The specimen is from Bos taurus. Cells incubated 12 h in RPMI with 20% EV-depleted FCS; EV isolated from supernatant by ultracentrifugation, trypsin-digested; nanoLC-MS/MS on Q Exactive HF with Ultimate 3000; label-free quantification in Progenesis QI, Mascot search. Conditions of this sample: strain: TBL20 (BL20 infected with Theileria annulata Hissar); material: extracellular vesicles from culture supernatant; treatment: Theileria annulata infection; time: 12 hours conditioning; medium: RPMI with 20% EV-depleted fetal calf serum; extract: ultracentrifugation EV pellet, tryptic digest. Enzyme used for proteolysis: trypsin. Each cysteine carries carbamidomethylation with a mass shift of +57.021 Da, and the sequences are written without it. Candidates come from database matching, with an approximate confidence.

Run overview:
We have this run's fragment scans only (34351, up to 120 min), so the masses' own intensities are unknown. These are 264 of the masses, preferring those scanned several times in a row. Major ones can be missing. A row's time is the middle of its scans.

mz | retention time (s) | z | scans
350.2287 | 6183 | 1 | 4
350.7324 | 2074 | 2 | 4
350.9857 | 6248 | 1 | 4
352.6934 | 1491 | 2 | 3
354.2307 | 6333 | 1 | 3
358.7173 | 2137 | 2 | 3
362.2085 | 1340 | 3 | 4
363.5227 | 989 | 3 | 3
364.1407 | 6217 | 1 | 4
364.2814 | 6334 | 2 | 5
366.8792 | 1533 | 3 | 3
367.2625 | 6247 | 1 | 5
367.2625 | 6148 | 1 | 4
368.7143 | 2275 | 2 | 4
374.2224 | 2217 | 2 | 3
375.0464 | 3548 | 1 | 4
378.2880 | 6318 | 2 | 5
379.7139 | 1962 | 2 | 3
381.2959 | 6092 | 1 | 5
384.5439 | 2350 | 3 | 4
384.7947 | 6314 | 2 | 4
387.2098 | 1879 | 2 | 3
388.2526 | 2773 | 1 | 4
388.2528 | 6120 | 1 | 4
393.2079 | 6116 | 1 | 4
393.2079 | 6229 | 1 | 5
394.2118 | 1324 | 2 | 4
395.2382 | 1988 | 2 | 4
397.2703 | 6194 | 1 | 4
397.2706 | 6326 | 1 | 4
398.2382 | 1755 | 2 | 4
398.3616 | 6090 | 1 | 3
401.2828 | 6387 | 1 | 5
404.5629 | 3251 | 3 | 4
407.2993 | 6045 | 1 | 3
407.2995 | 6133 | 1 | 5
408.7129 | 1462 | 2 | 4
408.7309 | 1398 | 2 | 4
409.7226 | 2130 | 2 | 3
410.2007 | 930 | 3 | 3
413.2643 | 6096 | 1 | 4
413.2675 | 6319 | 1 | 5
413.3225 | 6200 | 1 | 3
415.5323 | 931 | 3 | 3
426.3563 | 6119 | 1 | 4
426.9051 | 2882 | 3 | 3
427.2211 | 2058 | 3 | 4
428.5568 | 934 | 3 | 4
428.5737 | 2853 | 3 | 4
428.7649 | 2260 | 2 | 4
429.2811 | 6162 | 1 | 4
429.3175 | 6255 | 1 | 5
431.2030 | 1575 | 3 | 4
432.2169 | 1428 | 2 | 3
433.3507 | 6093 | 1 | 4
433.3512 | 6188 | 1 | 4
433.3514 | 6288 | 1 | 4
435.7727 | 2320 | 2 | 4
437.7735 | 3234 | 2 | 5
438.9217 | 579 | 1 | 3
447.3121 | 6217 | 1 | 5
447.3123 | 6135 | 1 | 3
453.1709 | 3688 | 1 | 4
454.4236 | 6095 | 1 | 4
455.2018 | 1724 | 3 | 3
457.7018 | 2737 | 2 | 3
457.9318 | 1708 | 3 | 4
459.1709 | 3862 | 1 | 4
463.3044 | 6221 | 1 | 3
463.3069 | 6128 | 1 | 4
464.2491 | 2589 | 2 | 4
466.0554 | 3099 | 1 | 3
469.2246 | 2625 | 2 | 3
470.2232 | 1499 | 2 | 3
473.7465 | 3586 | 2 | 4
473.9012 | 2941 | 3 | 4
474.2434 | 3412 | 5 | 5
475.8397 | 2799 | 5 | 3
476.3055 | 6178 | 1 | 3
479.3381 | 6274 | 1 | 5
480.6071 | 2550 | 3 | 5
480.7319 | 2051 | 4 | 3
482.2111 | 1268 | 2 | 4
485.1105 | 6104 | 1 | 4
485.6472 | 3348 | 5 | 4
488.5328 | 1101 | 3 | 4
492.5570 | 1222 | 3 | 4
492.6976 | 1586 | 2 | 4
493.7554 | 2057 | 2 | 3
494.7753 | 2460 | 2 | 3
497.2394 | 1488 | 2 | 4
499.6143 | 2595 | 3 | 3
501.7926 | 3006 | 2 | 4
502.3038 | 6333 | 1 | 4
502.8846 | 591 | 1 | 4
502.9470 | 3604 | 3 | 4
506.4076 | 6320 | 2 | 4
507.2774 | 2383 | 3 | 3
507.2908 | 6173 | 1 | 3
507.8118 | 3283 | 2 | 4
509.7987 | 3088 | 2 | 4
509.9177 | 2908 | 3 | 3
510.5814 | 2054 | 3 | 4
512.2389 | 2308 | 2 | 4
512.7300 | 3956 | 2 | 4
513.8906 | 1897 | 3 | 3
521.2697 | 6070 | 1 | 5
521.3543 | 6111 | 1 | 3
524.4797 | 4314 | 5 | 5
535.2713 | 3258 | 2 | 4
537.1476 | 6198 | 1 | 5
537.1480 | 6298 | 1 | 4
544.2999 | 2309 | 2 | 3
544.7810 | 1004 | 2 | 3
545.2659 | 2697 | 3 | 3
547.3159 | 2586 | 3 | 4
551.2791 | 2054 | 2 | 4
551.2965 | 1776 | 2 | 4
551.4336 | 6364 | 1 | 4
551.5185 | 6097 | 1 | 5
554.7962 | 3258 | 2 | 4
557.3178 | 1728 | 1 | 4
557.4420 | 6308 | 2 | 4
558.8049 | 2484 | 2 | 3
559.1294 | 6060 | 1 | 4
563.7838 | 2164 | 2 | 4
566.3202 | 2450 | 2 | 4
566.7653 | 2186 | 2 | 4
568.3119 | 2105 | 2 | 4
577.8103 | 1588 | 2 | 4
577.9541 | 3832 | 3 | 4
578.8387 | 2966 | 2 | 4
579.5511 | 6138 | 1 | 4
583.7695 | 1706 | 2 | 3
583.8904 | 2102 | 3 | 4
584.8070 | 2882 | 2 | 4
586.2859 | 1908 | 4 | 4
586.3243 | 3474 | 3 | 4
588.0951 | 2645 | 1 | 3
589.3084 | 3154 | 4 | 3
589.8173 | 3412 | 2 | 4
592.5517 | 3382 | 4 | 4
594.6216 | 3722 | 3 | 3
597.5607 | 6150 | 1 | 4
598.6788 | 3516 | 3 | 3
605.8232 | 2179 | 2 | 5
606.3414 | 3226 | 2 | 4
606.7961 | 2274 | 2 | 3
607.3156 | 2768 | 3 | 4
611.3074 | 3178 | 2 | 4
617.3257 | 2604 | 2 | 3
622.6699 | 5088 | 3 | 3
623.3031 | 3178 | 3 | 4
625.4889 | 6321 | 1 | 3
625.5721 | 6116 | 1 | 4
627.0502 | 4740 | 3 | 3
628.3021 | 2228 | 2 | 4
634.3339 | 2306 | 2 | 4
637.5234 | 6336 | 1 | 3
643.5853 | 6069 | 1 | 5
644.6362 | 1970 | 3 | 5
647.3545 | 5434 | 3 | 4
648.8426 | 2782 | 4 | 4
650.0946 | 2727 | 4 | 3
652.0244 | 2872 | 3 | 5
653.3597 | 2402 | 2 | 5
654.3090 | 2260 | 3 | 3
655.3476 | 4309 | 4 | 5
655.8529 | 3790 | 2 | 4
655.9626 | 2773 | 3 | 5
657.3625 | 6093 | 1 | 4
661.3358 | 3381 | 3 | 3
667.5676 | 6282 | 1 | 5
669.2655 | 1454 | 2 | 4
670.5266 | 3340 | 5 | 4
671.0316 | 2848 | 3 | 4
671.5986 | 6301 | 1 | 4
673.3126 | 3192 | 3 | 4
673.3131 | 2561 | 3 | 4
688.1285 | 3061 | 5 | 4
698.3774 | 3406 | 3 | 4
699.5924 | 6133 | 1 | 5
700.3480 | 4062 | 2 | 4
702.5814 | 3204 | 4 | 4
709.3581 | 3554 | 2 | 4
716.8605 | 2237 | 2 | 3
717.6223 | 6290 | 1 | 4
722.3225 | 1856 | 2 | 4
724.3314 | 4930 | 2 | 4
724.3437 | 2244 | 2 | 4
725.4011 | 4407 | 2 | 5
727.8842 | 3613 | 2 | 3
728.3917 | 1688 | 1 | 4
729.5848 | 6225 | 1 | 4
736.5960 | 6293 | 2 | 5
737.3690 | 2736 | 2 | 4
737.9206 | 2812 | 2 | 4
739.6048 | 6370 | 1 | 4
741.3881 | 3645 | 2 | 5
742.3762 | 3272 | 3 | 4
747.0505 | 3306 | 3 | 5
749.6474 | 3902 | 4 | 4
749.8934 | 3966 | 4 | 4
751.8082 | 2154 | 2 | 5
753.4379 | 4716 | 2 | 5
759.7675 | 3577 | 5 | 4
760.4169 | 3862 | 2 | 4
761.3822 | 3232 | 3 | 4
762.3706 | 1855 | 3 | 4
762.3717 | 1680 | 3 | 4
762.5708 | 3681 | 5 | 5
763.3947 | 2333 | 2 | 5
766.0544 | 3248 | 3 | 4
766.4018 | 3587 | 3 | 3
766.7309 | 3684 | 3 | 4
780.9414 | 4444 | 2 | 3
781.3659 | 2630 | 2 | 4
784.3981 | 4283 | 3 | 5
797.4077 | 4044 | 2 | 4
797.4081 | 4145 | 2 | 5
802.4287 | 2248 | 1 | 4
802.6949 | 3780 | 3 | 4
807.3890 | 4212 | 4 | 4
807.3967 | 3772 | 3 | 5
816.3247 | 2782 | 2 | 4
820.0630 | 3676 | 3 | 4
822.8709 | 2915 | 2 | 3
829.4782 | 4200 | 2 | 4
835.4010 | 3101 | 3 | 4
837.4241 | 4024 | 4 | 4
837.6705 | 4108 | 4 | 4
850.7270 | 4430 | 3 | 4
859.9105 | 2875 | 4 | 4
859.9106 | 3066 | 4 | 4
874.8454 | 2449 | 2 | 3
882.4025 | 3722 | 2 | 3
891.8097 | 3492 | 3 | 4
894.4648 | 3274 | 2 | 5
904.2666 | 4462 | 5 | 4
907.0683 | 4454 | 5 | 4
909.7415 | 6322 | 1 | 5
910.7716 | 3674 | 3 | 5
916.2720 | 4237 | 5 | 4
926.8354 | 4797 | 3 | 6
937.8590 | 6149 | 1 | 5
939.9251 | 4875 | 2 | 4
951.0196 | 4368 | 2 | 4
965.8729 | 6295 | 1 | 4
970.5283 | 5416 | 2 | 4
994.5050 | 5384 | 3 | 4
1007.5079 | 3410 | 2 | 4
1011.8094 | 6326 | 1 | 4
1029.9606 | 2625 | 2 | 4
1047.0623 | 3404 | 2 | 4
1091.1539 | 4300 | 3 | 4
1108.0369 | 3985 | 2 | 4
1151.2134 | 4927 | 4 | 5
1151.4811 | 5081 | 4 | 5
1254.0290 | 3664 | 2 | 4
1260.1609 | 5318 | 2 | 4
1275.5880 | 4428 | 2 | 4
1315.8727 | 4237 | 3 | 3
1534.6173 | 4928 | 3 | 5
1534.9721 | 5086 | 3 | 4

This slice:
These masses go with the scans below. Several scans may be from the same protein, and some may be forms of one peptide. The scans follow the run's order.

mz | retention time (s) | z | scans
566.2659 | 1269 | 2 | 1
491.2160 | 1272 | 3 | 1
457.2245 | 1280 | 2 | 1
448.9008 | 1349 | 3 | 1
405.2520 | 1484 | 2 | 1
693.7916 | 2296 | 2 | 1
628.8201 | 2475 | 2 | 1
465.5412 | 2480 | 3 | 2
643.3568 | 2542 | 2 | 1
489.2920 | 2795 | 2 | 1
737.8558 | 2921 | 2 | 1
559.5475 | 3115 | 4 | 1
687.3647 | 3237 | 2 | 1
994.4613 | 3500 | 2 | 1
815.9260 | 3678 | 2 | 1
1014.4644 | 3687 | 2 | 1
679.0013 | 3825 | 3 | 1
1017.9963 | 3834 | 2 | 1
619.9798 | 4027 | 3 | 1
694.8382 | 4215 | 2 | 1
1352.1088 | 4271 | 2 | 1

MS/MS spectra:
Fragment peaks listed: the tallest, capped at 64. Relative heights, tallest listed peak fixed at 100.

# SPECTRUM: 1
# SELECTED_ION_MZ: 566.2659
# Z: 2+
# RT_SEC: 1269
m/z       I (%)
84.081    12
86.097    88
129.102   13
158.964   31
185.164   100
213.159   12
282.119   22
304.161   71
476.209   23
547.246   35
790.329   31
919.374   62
Fragment assignments: y2 at 304.161, y4 at 476.209, y5 at 547.246, y7 at 790.329, y8 at 919.374, b2 at 213.159, a2 at 185.164, imm. L/I at 86.097
Candidates, best first:
#1 VIENEAGDER (99%)

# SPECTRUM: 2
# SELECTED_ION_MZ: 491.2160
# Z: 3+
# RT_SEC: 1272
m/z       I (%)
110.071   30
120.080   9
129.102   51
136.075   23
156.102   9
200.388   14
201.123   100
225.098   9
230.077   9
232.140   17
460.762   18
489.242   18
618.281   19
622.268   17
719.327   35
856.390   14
Fragment assignments: y2 at 232.140, y5 at 489.242, y6 at 618.281, y7 at 719.327, y8 at 856.390, y12^2 at 622.268, a2 at 201.123, internal-SH at 225.098, internal-ND at 230.077, imm. H at 110.071
Candidates, best first:
#1 DINDASHTEGAEGR (90%)

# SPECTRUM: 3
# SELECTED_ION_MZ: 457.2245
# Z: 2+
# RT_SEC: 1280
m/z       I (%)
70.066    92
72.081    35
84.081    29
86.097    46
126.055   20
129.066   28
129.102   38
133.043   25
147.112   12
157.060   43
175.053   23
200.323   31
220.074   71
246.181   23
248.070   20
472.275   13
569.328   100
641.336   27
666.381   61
Fragment assignments: y1 at 147.112, y2 at 246.181, y4 at 472.275, y5 at 569.328, y6 at 666.381, b2 at 248.070, y1-H2O at 129.102, a1 at 133.043, a2 at 220.074, imm. P at 70.066, imm. V at 72.081, imm. K-NH3 at 84.081
Candidates, best first:
#1 CSPPPEVK (99%)

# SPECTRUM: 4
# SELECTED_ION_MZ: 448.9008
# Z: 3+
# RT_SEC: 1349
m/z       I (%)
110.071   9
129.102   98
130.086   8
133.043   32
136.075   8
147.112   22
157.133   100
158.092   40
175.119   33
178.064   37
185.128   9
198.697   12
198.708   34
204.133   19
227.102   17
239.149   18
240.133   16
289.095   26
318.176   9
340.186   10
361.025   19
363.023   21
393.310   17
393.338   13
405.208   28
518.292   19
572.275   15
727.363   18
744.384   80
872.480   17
Fragment assignments: y1 at 147.112, y2 at 204.133, y3 at 318.176, y4 at 405.208, y5 at 518.292, y7 at 744.384, y8 at 872.480, b2 at 185.128, y1-H2O at 129.102, y1-NH3 at 130.086, y7-NH3 at 727.363, y10-NH3^2 at 572.275, a2 at 157.133, internal-PE at 227.102, internal-CQ at 289.095, internal-PEI at 340.186, imm. C(cam) at 133.043
Candidates, best first:
#1 ALCQKPEISNGK (99%)

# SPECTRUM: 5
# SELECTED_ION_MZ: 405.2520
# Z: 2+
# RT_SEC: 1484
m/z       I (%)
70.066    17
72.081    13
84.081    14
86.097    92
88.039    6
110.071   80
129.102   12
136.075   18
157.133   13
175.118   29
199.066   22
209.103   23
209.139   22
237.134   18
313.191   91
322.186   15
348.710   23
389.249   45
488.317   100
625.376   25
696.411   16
Fragment assignments: y1 at 175.118, y3 at 389.249, y4 at 488.317, y5 at 625.376, y5^2 at 313.191, y6 at 696.411, y6^2 at 348.710, b3 at 322.186, a2 at 157.133, internal-AH at 209.103, internal-HV-CO at 209.139, internal-HV at 237.134, imm. V at 72.081, imm. L/I at 86.097, imm. H at 110.071
Candidates, best first:
#1 IAHVTLR (99%)

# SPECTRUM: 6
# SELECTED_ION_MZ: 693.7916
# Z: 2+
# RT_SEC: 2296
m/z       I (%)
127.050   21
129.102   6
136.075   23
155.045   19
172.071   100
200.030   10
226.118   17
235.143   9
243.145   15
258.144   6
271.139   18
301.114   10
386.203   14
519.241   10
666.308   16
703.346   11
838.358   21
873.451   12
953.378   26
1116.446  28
Fragment assignments: y4 at 519.241, y5 at 666.308, y7 at 838.358, y8 at 953.378, y9 at 1116.446, b2 at 172.071, b3 at 271.139, y1-H2O at 129.102, y2-NH3 at 258.144, y3-H2O at 386.203, b2-NH3 at 155.045, a3 at 243.145, imm. Y at 136.075
Candidates, best first:
#1 GNVYDGDFDEQK (99%)

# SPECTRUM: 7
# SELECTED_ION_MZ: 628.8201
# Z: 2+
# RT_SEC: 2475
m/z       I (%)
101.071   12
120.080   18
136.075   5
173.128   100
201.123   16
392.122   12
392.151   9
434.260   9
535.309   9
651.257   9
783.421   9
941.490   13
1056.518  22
Fragment assignments: y4 at 434.260, y5 at 535.309, y7 at 783.421, y9 at 941.490, y10 at 1056.518, b2 at 201.123, a2 at 173.128, imm. F at 120.080
Candidates, best first:
#1 TVDGTTFTSSIK (90%)

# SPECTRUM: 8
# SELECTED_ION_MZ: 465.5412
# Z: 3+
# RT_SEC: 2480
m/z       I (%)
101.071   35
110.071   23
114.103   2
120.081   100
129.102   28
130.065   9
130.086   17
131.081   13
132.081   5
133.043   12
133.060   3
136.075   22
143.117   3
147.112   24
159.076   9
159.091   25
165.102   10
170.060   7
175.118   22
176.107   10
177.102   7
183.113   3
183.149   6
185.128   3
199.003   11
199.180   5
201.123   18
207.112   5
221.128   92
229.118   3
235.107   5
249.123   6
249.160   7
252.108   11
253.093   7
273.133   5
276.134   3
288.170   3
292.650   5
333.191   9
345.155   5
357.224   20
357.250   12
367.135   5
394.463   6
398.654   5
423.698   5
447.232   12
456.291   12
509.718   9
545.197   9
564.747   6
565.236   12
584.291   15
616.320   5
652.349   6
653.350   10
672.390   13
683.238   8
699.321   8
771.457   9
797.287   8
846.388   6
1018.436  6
Fragment assignments: y1 at 147.112, y2 at 333.191, y3 at 447.232, y4 at 584.291, y4^2 at 292.650, y5 at 699.321, y6 at 846.388, y6^2 at 423.698, y8 at 1018.436, y8^2 at 509.718, b2 at 249.123, y1-H2O at 129.102, y1-NH3 at 130.086, y9-H2O^2 at 564.747, y9-NH3^2 at 565.236, a2 at 221.128, internal-HN at 252.108, internal-DH at 253.093, internal-FQ at 276.134, internal-DHN at 367.135, imm. Q at 101.071, imm. H at 110.071, imm. F at 120.081, imm. W at 159.091
Candidates, best first:
#1 TFQGDFDHNWK (99%)

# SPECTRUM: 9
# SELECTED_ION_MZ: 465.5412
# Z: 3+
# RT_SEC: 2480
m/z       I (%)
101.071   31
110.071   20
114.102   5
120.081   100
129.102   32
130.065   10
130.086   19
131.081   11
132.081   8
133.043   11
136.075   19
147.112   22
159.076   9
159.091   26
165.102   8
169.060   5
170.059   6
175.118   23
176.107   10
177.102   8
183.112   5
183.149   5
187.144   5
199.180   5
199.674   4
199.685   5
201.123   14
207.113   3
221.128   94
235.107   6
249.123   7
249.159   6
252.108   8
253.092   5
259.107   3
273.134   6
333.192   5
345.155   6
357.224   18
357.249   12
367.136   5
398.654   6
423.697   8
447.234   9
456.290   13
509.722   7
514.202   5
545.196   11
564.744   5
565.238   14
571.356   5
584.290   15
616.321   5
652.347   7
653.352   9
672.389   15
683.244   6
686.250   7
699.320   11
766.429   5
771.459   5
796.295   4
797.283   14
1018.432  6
The same precursor as scan 8 and at about the same time. The peaks in common include scan 8's y1, y2, y3, y4, y5, y6^2, y8 and y8^2.
Fragment assignments: y1 at 147.112, y2 at 333.192, y3 at 447.234, y4 at 584.290, y5 at 699.320, y6^2 at 423.697, y8 at 1018.432, y8^2 at 509.722, b2 at 249.123, y1-H2O at 129.102, y1-NH3 at 130.086, y9-H2O^2 at 564.744, y9-NH3^2 at 565.238, a2 at 221.128, internal-HN at 252.108, internal-DH at 253.092, internal-DHN at 367.136, internal-FDHN at 514.202, imm. Q at 101.071, imm. H at 110.071, imm. F at 120.081, imm. W at 159.091
Candidates, best first:
#1 TFQGDFDHNWK (99%)

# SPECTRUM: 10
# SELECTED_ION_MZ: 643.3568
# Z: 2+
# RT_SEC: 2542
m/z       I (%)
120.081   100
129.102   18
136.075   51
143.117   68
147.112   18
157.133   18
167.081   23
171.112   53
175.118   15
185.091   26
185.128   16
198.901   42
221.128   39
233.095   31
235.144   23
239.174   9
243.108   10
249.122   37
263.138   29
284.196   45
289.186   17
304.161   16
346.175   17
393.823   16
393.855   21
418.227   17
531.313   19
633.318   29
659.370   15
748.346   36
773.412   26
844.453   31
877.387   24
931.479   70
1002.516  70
Fragment assignments: y1 at 147.112, y3 at 289.186, y4 at 418.227, y5 at 531.313, y6 at 659.370, y7 at 773.412, y8 at 844.453, y9 at 931.479, y10 at 1002.516, b2 at 171.112, b3 at 284.196, y1-H2O at 129.102, a2 at 143.117, internal-IA-CO at 157.133, internal-IA at 185.128, internal-NQ at 243.108
Candidates, best first:
#1 GIIASANQLEAAK (99%)

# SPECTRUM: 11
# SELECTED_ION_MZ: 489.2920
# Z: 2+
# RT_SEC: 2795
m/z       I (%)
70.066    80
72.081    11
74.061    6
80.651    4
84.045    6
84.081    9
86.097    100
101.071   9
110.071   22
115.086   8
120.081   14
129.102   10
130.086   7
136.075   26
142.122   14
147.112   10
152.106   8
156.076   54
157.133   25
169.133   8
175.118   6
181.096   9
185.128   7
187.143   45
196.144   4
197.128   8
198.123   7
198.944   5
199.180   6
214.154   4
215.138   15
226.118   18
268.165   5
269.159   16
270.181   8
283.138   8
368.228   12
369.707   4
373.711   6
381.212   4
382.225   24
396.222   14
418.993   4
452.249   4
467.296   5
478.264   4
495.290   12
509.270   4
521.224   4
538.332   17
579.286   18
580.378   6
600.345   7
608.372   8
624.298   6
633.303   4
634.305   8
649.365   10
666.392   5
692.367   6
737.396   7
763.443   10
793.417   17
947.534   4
Fragment assignments: y1 at 156.076, y2 at 269.159, y3 at 368.228, y5 at 538.332, y6 at 666.392, y7 at 763.443, y7^2 at 382.225, b2 at 215.138, y6-NH3 at 649.365, y7-NH3^2 at 373.711, b2-H2O at 197.128, a2 at 187.143, internal-PQ-CO at 198.123, internal-PQ at 226.118, internal-GLV at 270.181, internal-PQG at 283.138, internal-PQGL at 396.222, internal-PQGLV at 495.290, internal-PQGLVL at 608.372, imm. P at 70.066, imm. V at 72.081, imm. T at 74.061, imm. Q-NH3 at 84.045, imm. L/I at 86.097, imm. Q at 101.071, imm. H at 110.071
Candidates, best first:
#1 LTPQGLVLH (99%)

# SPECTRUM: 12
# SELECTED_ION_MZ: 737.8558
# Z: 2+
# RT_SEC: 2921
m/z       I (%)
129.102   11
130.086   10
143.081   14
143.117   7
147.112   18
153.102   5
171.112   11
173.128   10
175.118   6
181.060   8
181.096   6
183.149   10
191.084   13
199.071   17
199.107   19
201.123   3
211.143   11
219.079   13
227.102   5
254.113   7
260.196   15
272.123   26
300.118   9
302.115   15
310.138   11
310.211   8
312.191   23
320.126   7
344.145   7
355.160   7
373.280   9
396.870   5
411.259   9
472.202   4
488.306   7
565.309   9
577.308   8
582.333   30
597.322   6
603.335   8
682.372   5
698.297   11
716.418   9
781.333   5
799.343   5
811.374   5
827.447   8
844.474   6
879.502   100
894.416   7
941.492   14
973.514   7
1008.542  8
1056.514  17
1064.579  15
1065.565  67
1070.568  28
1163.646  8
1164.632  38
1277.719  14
Fragment assignments: y1 at 147.112, y2 at 260.196, y6 at 682.372, y9 at 941.492, y10 at 1056.514, b2 at 219.079, b3 at 320.126, y1-H2O at 129.102, y1-NH3 at 130.086, b3-H2O at 302.115, a2 at 191.084
Candidates, best first:
#1 SMTVDGTTFTSSIK (99%)

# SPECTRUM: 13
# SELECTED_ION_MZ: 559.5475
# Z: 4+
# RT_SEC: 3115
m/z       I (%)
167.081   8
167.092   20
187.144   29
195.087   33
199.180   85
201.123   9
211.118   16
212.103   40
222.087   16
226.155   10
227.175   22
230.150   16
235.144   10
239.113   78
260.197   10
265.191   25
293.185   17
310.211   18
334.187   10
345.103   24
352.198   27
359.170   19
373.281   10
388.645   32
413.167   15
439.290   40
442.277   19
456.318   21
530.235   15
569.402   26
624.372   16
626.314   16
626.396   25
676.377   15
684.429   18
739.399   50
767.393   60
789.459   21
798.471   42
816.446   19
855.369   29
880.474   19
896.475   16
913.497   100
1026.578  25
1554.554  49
Fragment assignments: -
Candidates, best first: unassigned

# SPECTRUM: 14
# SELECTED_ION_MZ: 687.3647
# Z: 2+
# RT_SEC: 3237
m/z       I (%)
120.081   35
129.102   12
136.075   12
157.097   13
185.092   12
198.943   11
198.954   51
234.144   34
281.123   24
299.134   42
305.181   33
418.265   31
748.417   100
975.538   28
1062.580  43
Fragment assignments: y2 at 234.144, y3 at 305.181, y4 at 418.265, y8 at 748.417, y10 at 975.538, y11 at 1062.580, y1-H2O at 129.102, internal-PS-CO at 157.097, internal-PS at 185.092, internal-PSN-H2O at 281.123, internal-PSN at 299.134
Candidates, best first:
#1 [Acetyl]-ATPSNLGSSVLASK (90%)

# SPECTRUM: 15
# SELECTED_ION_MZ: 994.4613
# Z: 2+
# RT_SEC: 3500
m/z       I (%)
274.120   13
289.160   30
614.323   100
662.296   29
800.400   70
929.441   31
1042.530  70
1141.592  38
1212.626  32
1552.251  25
Fragment assignments: y2 at 289.160, y5 at 614.323, y6 at 800.400, y7 at 929.441, y8 at 1042.530, y9 at 1141.592, y10 at 1212.626, b2 at 274.120
Candidates, best first:
#1 LCSGENDAVLEWPVENR (99%)

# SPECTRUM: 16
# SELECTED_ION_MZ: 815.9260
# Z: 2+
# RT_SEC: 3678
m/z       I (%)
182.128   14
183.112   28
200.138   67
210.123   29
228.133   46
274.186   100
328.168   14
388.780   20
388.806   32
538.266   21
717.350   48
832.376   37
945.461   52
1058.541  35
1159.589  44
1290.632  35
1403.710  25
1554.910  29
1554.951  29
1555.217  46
Fragment assignments: y2 at 274.186, y6 at 717.350, y7 at 832.376, y8 at 945.461, y9 at 1058.541, y10 at 1159.589, y11 at 1290.632, y12 at 1403.710, b2 at 228.133, b2-H2O at 210.123, a2 at 200.138
Candidates, best first:
#1 QVIMTILDQEADVR (99%)

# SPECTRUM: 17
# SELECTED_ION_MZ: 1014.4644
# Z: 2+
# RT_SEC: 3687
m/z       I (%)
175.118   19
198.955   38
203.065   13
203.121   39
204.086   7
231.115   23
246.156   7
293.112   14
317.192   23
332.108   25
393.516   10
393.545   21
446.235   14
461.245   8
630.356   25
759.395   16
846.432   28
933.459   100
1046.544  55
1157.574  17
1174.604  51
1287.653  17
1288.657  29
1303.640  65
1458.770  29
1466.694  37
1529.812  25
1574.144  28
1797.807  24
Fragment assignments: -
Candidates, best first: not identified

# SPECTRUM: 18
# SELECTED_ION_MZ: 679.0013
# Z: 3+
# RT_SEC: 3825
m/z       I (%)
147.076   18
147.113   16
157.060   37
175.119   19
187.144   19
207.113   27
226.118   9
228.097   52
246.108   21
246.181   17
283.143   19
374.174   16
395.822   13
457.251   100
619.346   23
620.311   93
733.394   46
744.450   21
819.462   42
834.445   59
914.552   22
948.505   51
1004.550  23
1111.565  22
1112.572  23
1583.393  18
Fragment assignments: y1 at 175.119, y4 at 457.251, y5 at 620.311, y6 at 733.394, y7 at 834.445, y9 at 1004.550, a2 at 283.143, internal-PQ at 226.118
Candidates, best first:
#1 FYNSEGYGLGLTLYPQGR (90%)

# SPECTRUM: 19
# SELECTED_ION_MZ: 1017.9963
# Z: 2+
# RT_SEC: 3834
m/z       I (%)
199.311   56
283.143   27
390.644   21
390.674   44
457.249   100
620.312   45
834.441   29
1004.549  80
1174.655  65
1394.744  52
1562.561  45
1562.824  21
The same neutral mass as scan 18, in a different charge state and at about the same time. Shared peaks include scan 18's y4, y5, y7 and y9.
Fragment assignments: y4 at 457.249, y5 at 620.312, y7 at 834.441, y9 at 1004.549, y11 at 1174.655, y13 at 1394.744, a2 at 283.143
Candidates, best first:
#1 FYNSEGYGLGLTLYPQGR (90%)

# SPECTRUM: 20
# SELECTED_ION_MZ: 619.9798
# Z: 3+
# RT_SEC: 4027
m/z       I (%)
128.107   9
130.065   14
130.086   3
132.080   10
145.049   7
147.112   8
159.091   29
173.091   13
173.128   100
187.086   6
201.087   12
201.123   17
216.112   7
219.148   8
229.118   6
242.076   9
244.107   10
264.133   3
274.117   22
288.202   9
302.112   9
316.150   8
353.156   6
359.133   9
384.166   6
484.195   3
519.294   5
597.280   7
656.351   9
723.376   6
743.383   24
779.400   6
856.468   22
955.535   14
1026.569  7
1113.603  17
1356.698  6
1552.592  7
Fragment assignments: y1 at 147.112, y4 at 519.294, y5 at 656.351, y6 at 743.383, y7 at 856.468, y8 at 955.535, y9 at 1026.569, y10 at 1113.603, y12 at 1356.698, b2 at 201.123, b3 at 316.150, y1-NH3 at 130.086, a2 at 173.128, internal-WG-CO at 216.112, internal-ID at 229.118, internal-WG at 244.107, internal-WS at 274.117, internal-DW at 302.112, internal-SHQ at 353.156, internal-DWG at 359.133, internal-SHQM at 484.195, imm. W at 159.091
Candidates, best first:
#1 SIDWGWSAVISHQMLK (99%)

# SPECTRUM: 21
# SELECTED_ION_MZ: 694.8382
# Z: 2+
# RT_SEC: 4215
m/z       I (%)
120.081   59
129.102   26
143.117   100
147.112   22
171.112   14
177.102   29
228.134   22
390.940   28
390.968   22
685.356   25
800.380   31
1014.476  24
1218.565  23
Fragment assignments: y1 at 147.112, y5 at 685.356, y6 at 800.380, y8 at 1014.476, y10 at 1218.565, b2 at 171.112, b3 at 228.134, y1-H2O at 129.102, a2 at 143.117, imm. F at 120.081
Candidates, best first:
#1 GIGFDVDYDFLK (99%)

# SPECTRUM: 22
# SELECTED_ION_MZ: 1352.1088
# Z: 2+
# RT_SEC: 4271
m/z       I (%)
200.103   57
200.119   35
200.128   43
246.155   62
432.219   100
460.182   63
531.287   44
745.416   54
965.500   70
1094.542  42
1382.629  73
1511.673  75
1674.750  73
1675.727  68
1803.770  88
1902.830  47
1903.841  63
Fragment assignments: y2 at 246.155, y4 at 432.219, y5 at 531.287, y7 at 745.416, y9 at 965.500, y10 at 1094.542, y12 at 1382.629, y13 at 1511.673, y14 at 1674.750, y15 at 1803.770, y16 at 1902.830, internal-WGTD at 460.182, y16 iso1 at 1903.841
Candidates, best first:
#1 EIWGTDVVEYECQEGYTLVGEAR (99%)

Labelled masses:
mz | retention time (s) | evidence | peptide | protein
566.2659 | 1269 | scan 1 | VIENEAGDER | ITIH2
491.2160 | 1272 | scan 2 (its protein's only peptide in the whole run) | DINDASHTEGAEGR | LRRFIP1 (rests on one peptide)
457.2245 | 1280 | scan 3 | CSPPPEVK | Sushi domain-containing protein (G3N0S9)
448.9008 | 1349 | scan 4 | ALCQKPEISNGK | Sushi domain-containing protein (G3N0S9)
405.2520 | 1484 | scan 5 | IAHVTLR | MEP1A
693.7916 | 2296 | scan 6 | GNVYDGDFDEQK | MEP1A
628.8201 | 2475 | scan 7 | TVDGTTFTSSIK | ITIH2
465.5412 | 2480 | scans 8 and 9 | TFQGDFDHNWK | MEP1A
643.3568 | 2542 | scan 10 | GIIASANQLEAAK | UMPS
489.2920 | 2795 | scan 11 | LTPQGLVLH | MEP1A
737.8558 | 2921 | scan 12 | SMTVDGTTFTSSIK | ITIH2
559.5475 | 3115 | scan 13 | not assigned | -
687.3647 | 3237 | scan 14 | [Acetyl]-ATPSNLGSSVLASK | PIP4K2A
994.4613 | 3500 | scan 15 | LCSGENDAVLEWPVENR | MEP1A
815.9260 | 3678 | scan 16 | QVIMTILDQEADVR | MEP1A
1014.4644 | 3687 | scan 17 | not assigned | -
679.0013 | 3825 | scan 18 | FYNSEGYGLGLTLYPQGR | MEP1A
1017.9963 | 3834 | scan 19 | FYNSEGYGLGLTLYPQGR | MEP1A
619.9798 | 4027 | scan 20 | SIDWGWSAVISHQMLK | MEP1A
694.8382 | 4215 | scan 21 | GIGFDVDYDFLK | ITIH2
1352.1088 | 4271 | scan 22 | EIWGTDVVEYECQEGYTLVGEAR | Sushi domain-containing protein (G3N0S9)

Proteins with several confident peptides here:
- Scans 1, 7, 12 and 21: 4 peptides of Inter-alpha-trypsin inhibitor heavy chain 2 (ITIH2, A0AAA9RW75). These scans cover residues 193-206, 525-536 and 702-711 of its 1019 residues.
- Scans 3, 4 and 22: 3 peptides of Sushi domain-containing protein (G3N0S9). These scans cover residues 27-34, 44-66 and 83-94 of its 192 residues.
- Scans 5, 6, 8, 9, 11, 15, 16, 18, 19 and 20: 8 peptides of Meprin A subunit (MEP1A, F1MSW0). These scans cover residues 30-41, 379-396, 459-476, 491-521, 565-580 and 614-622 of its 749 residues.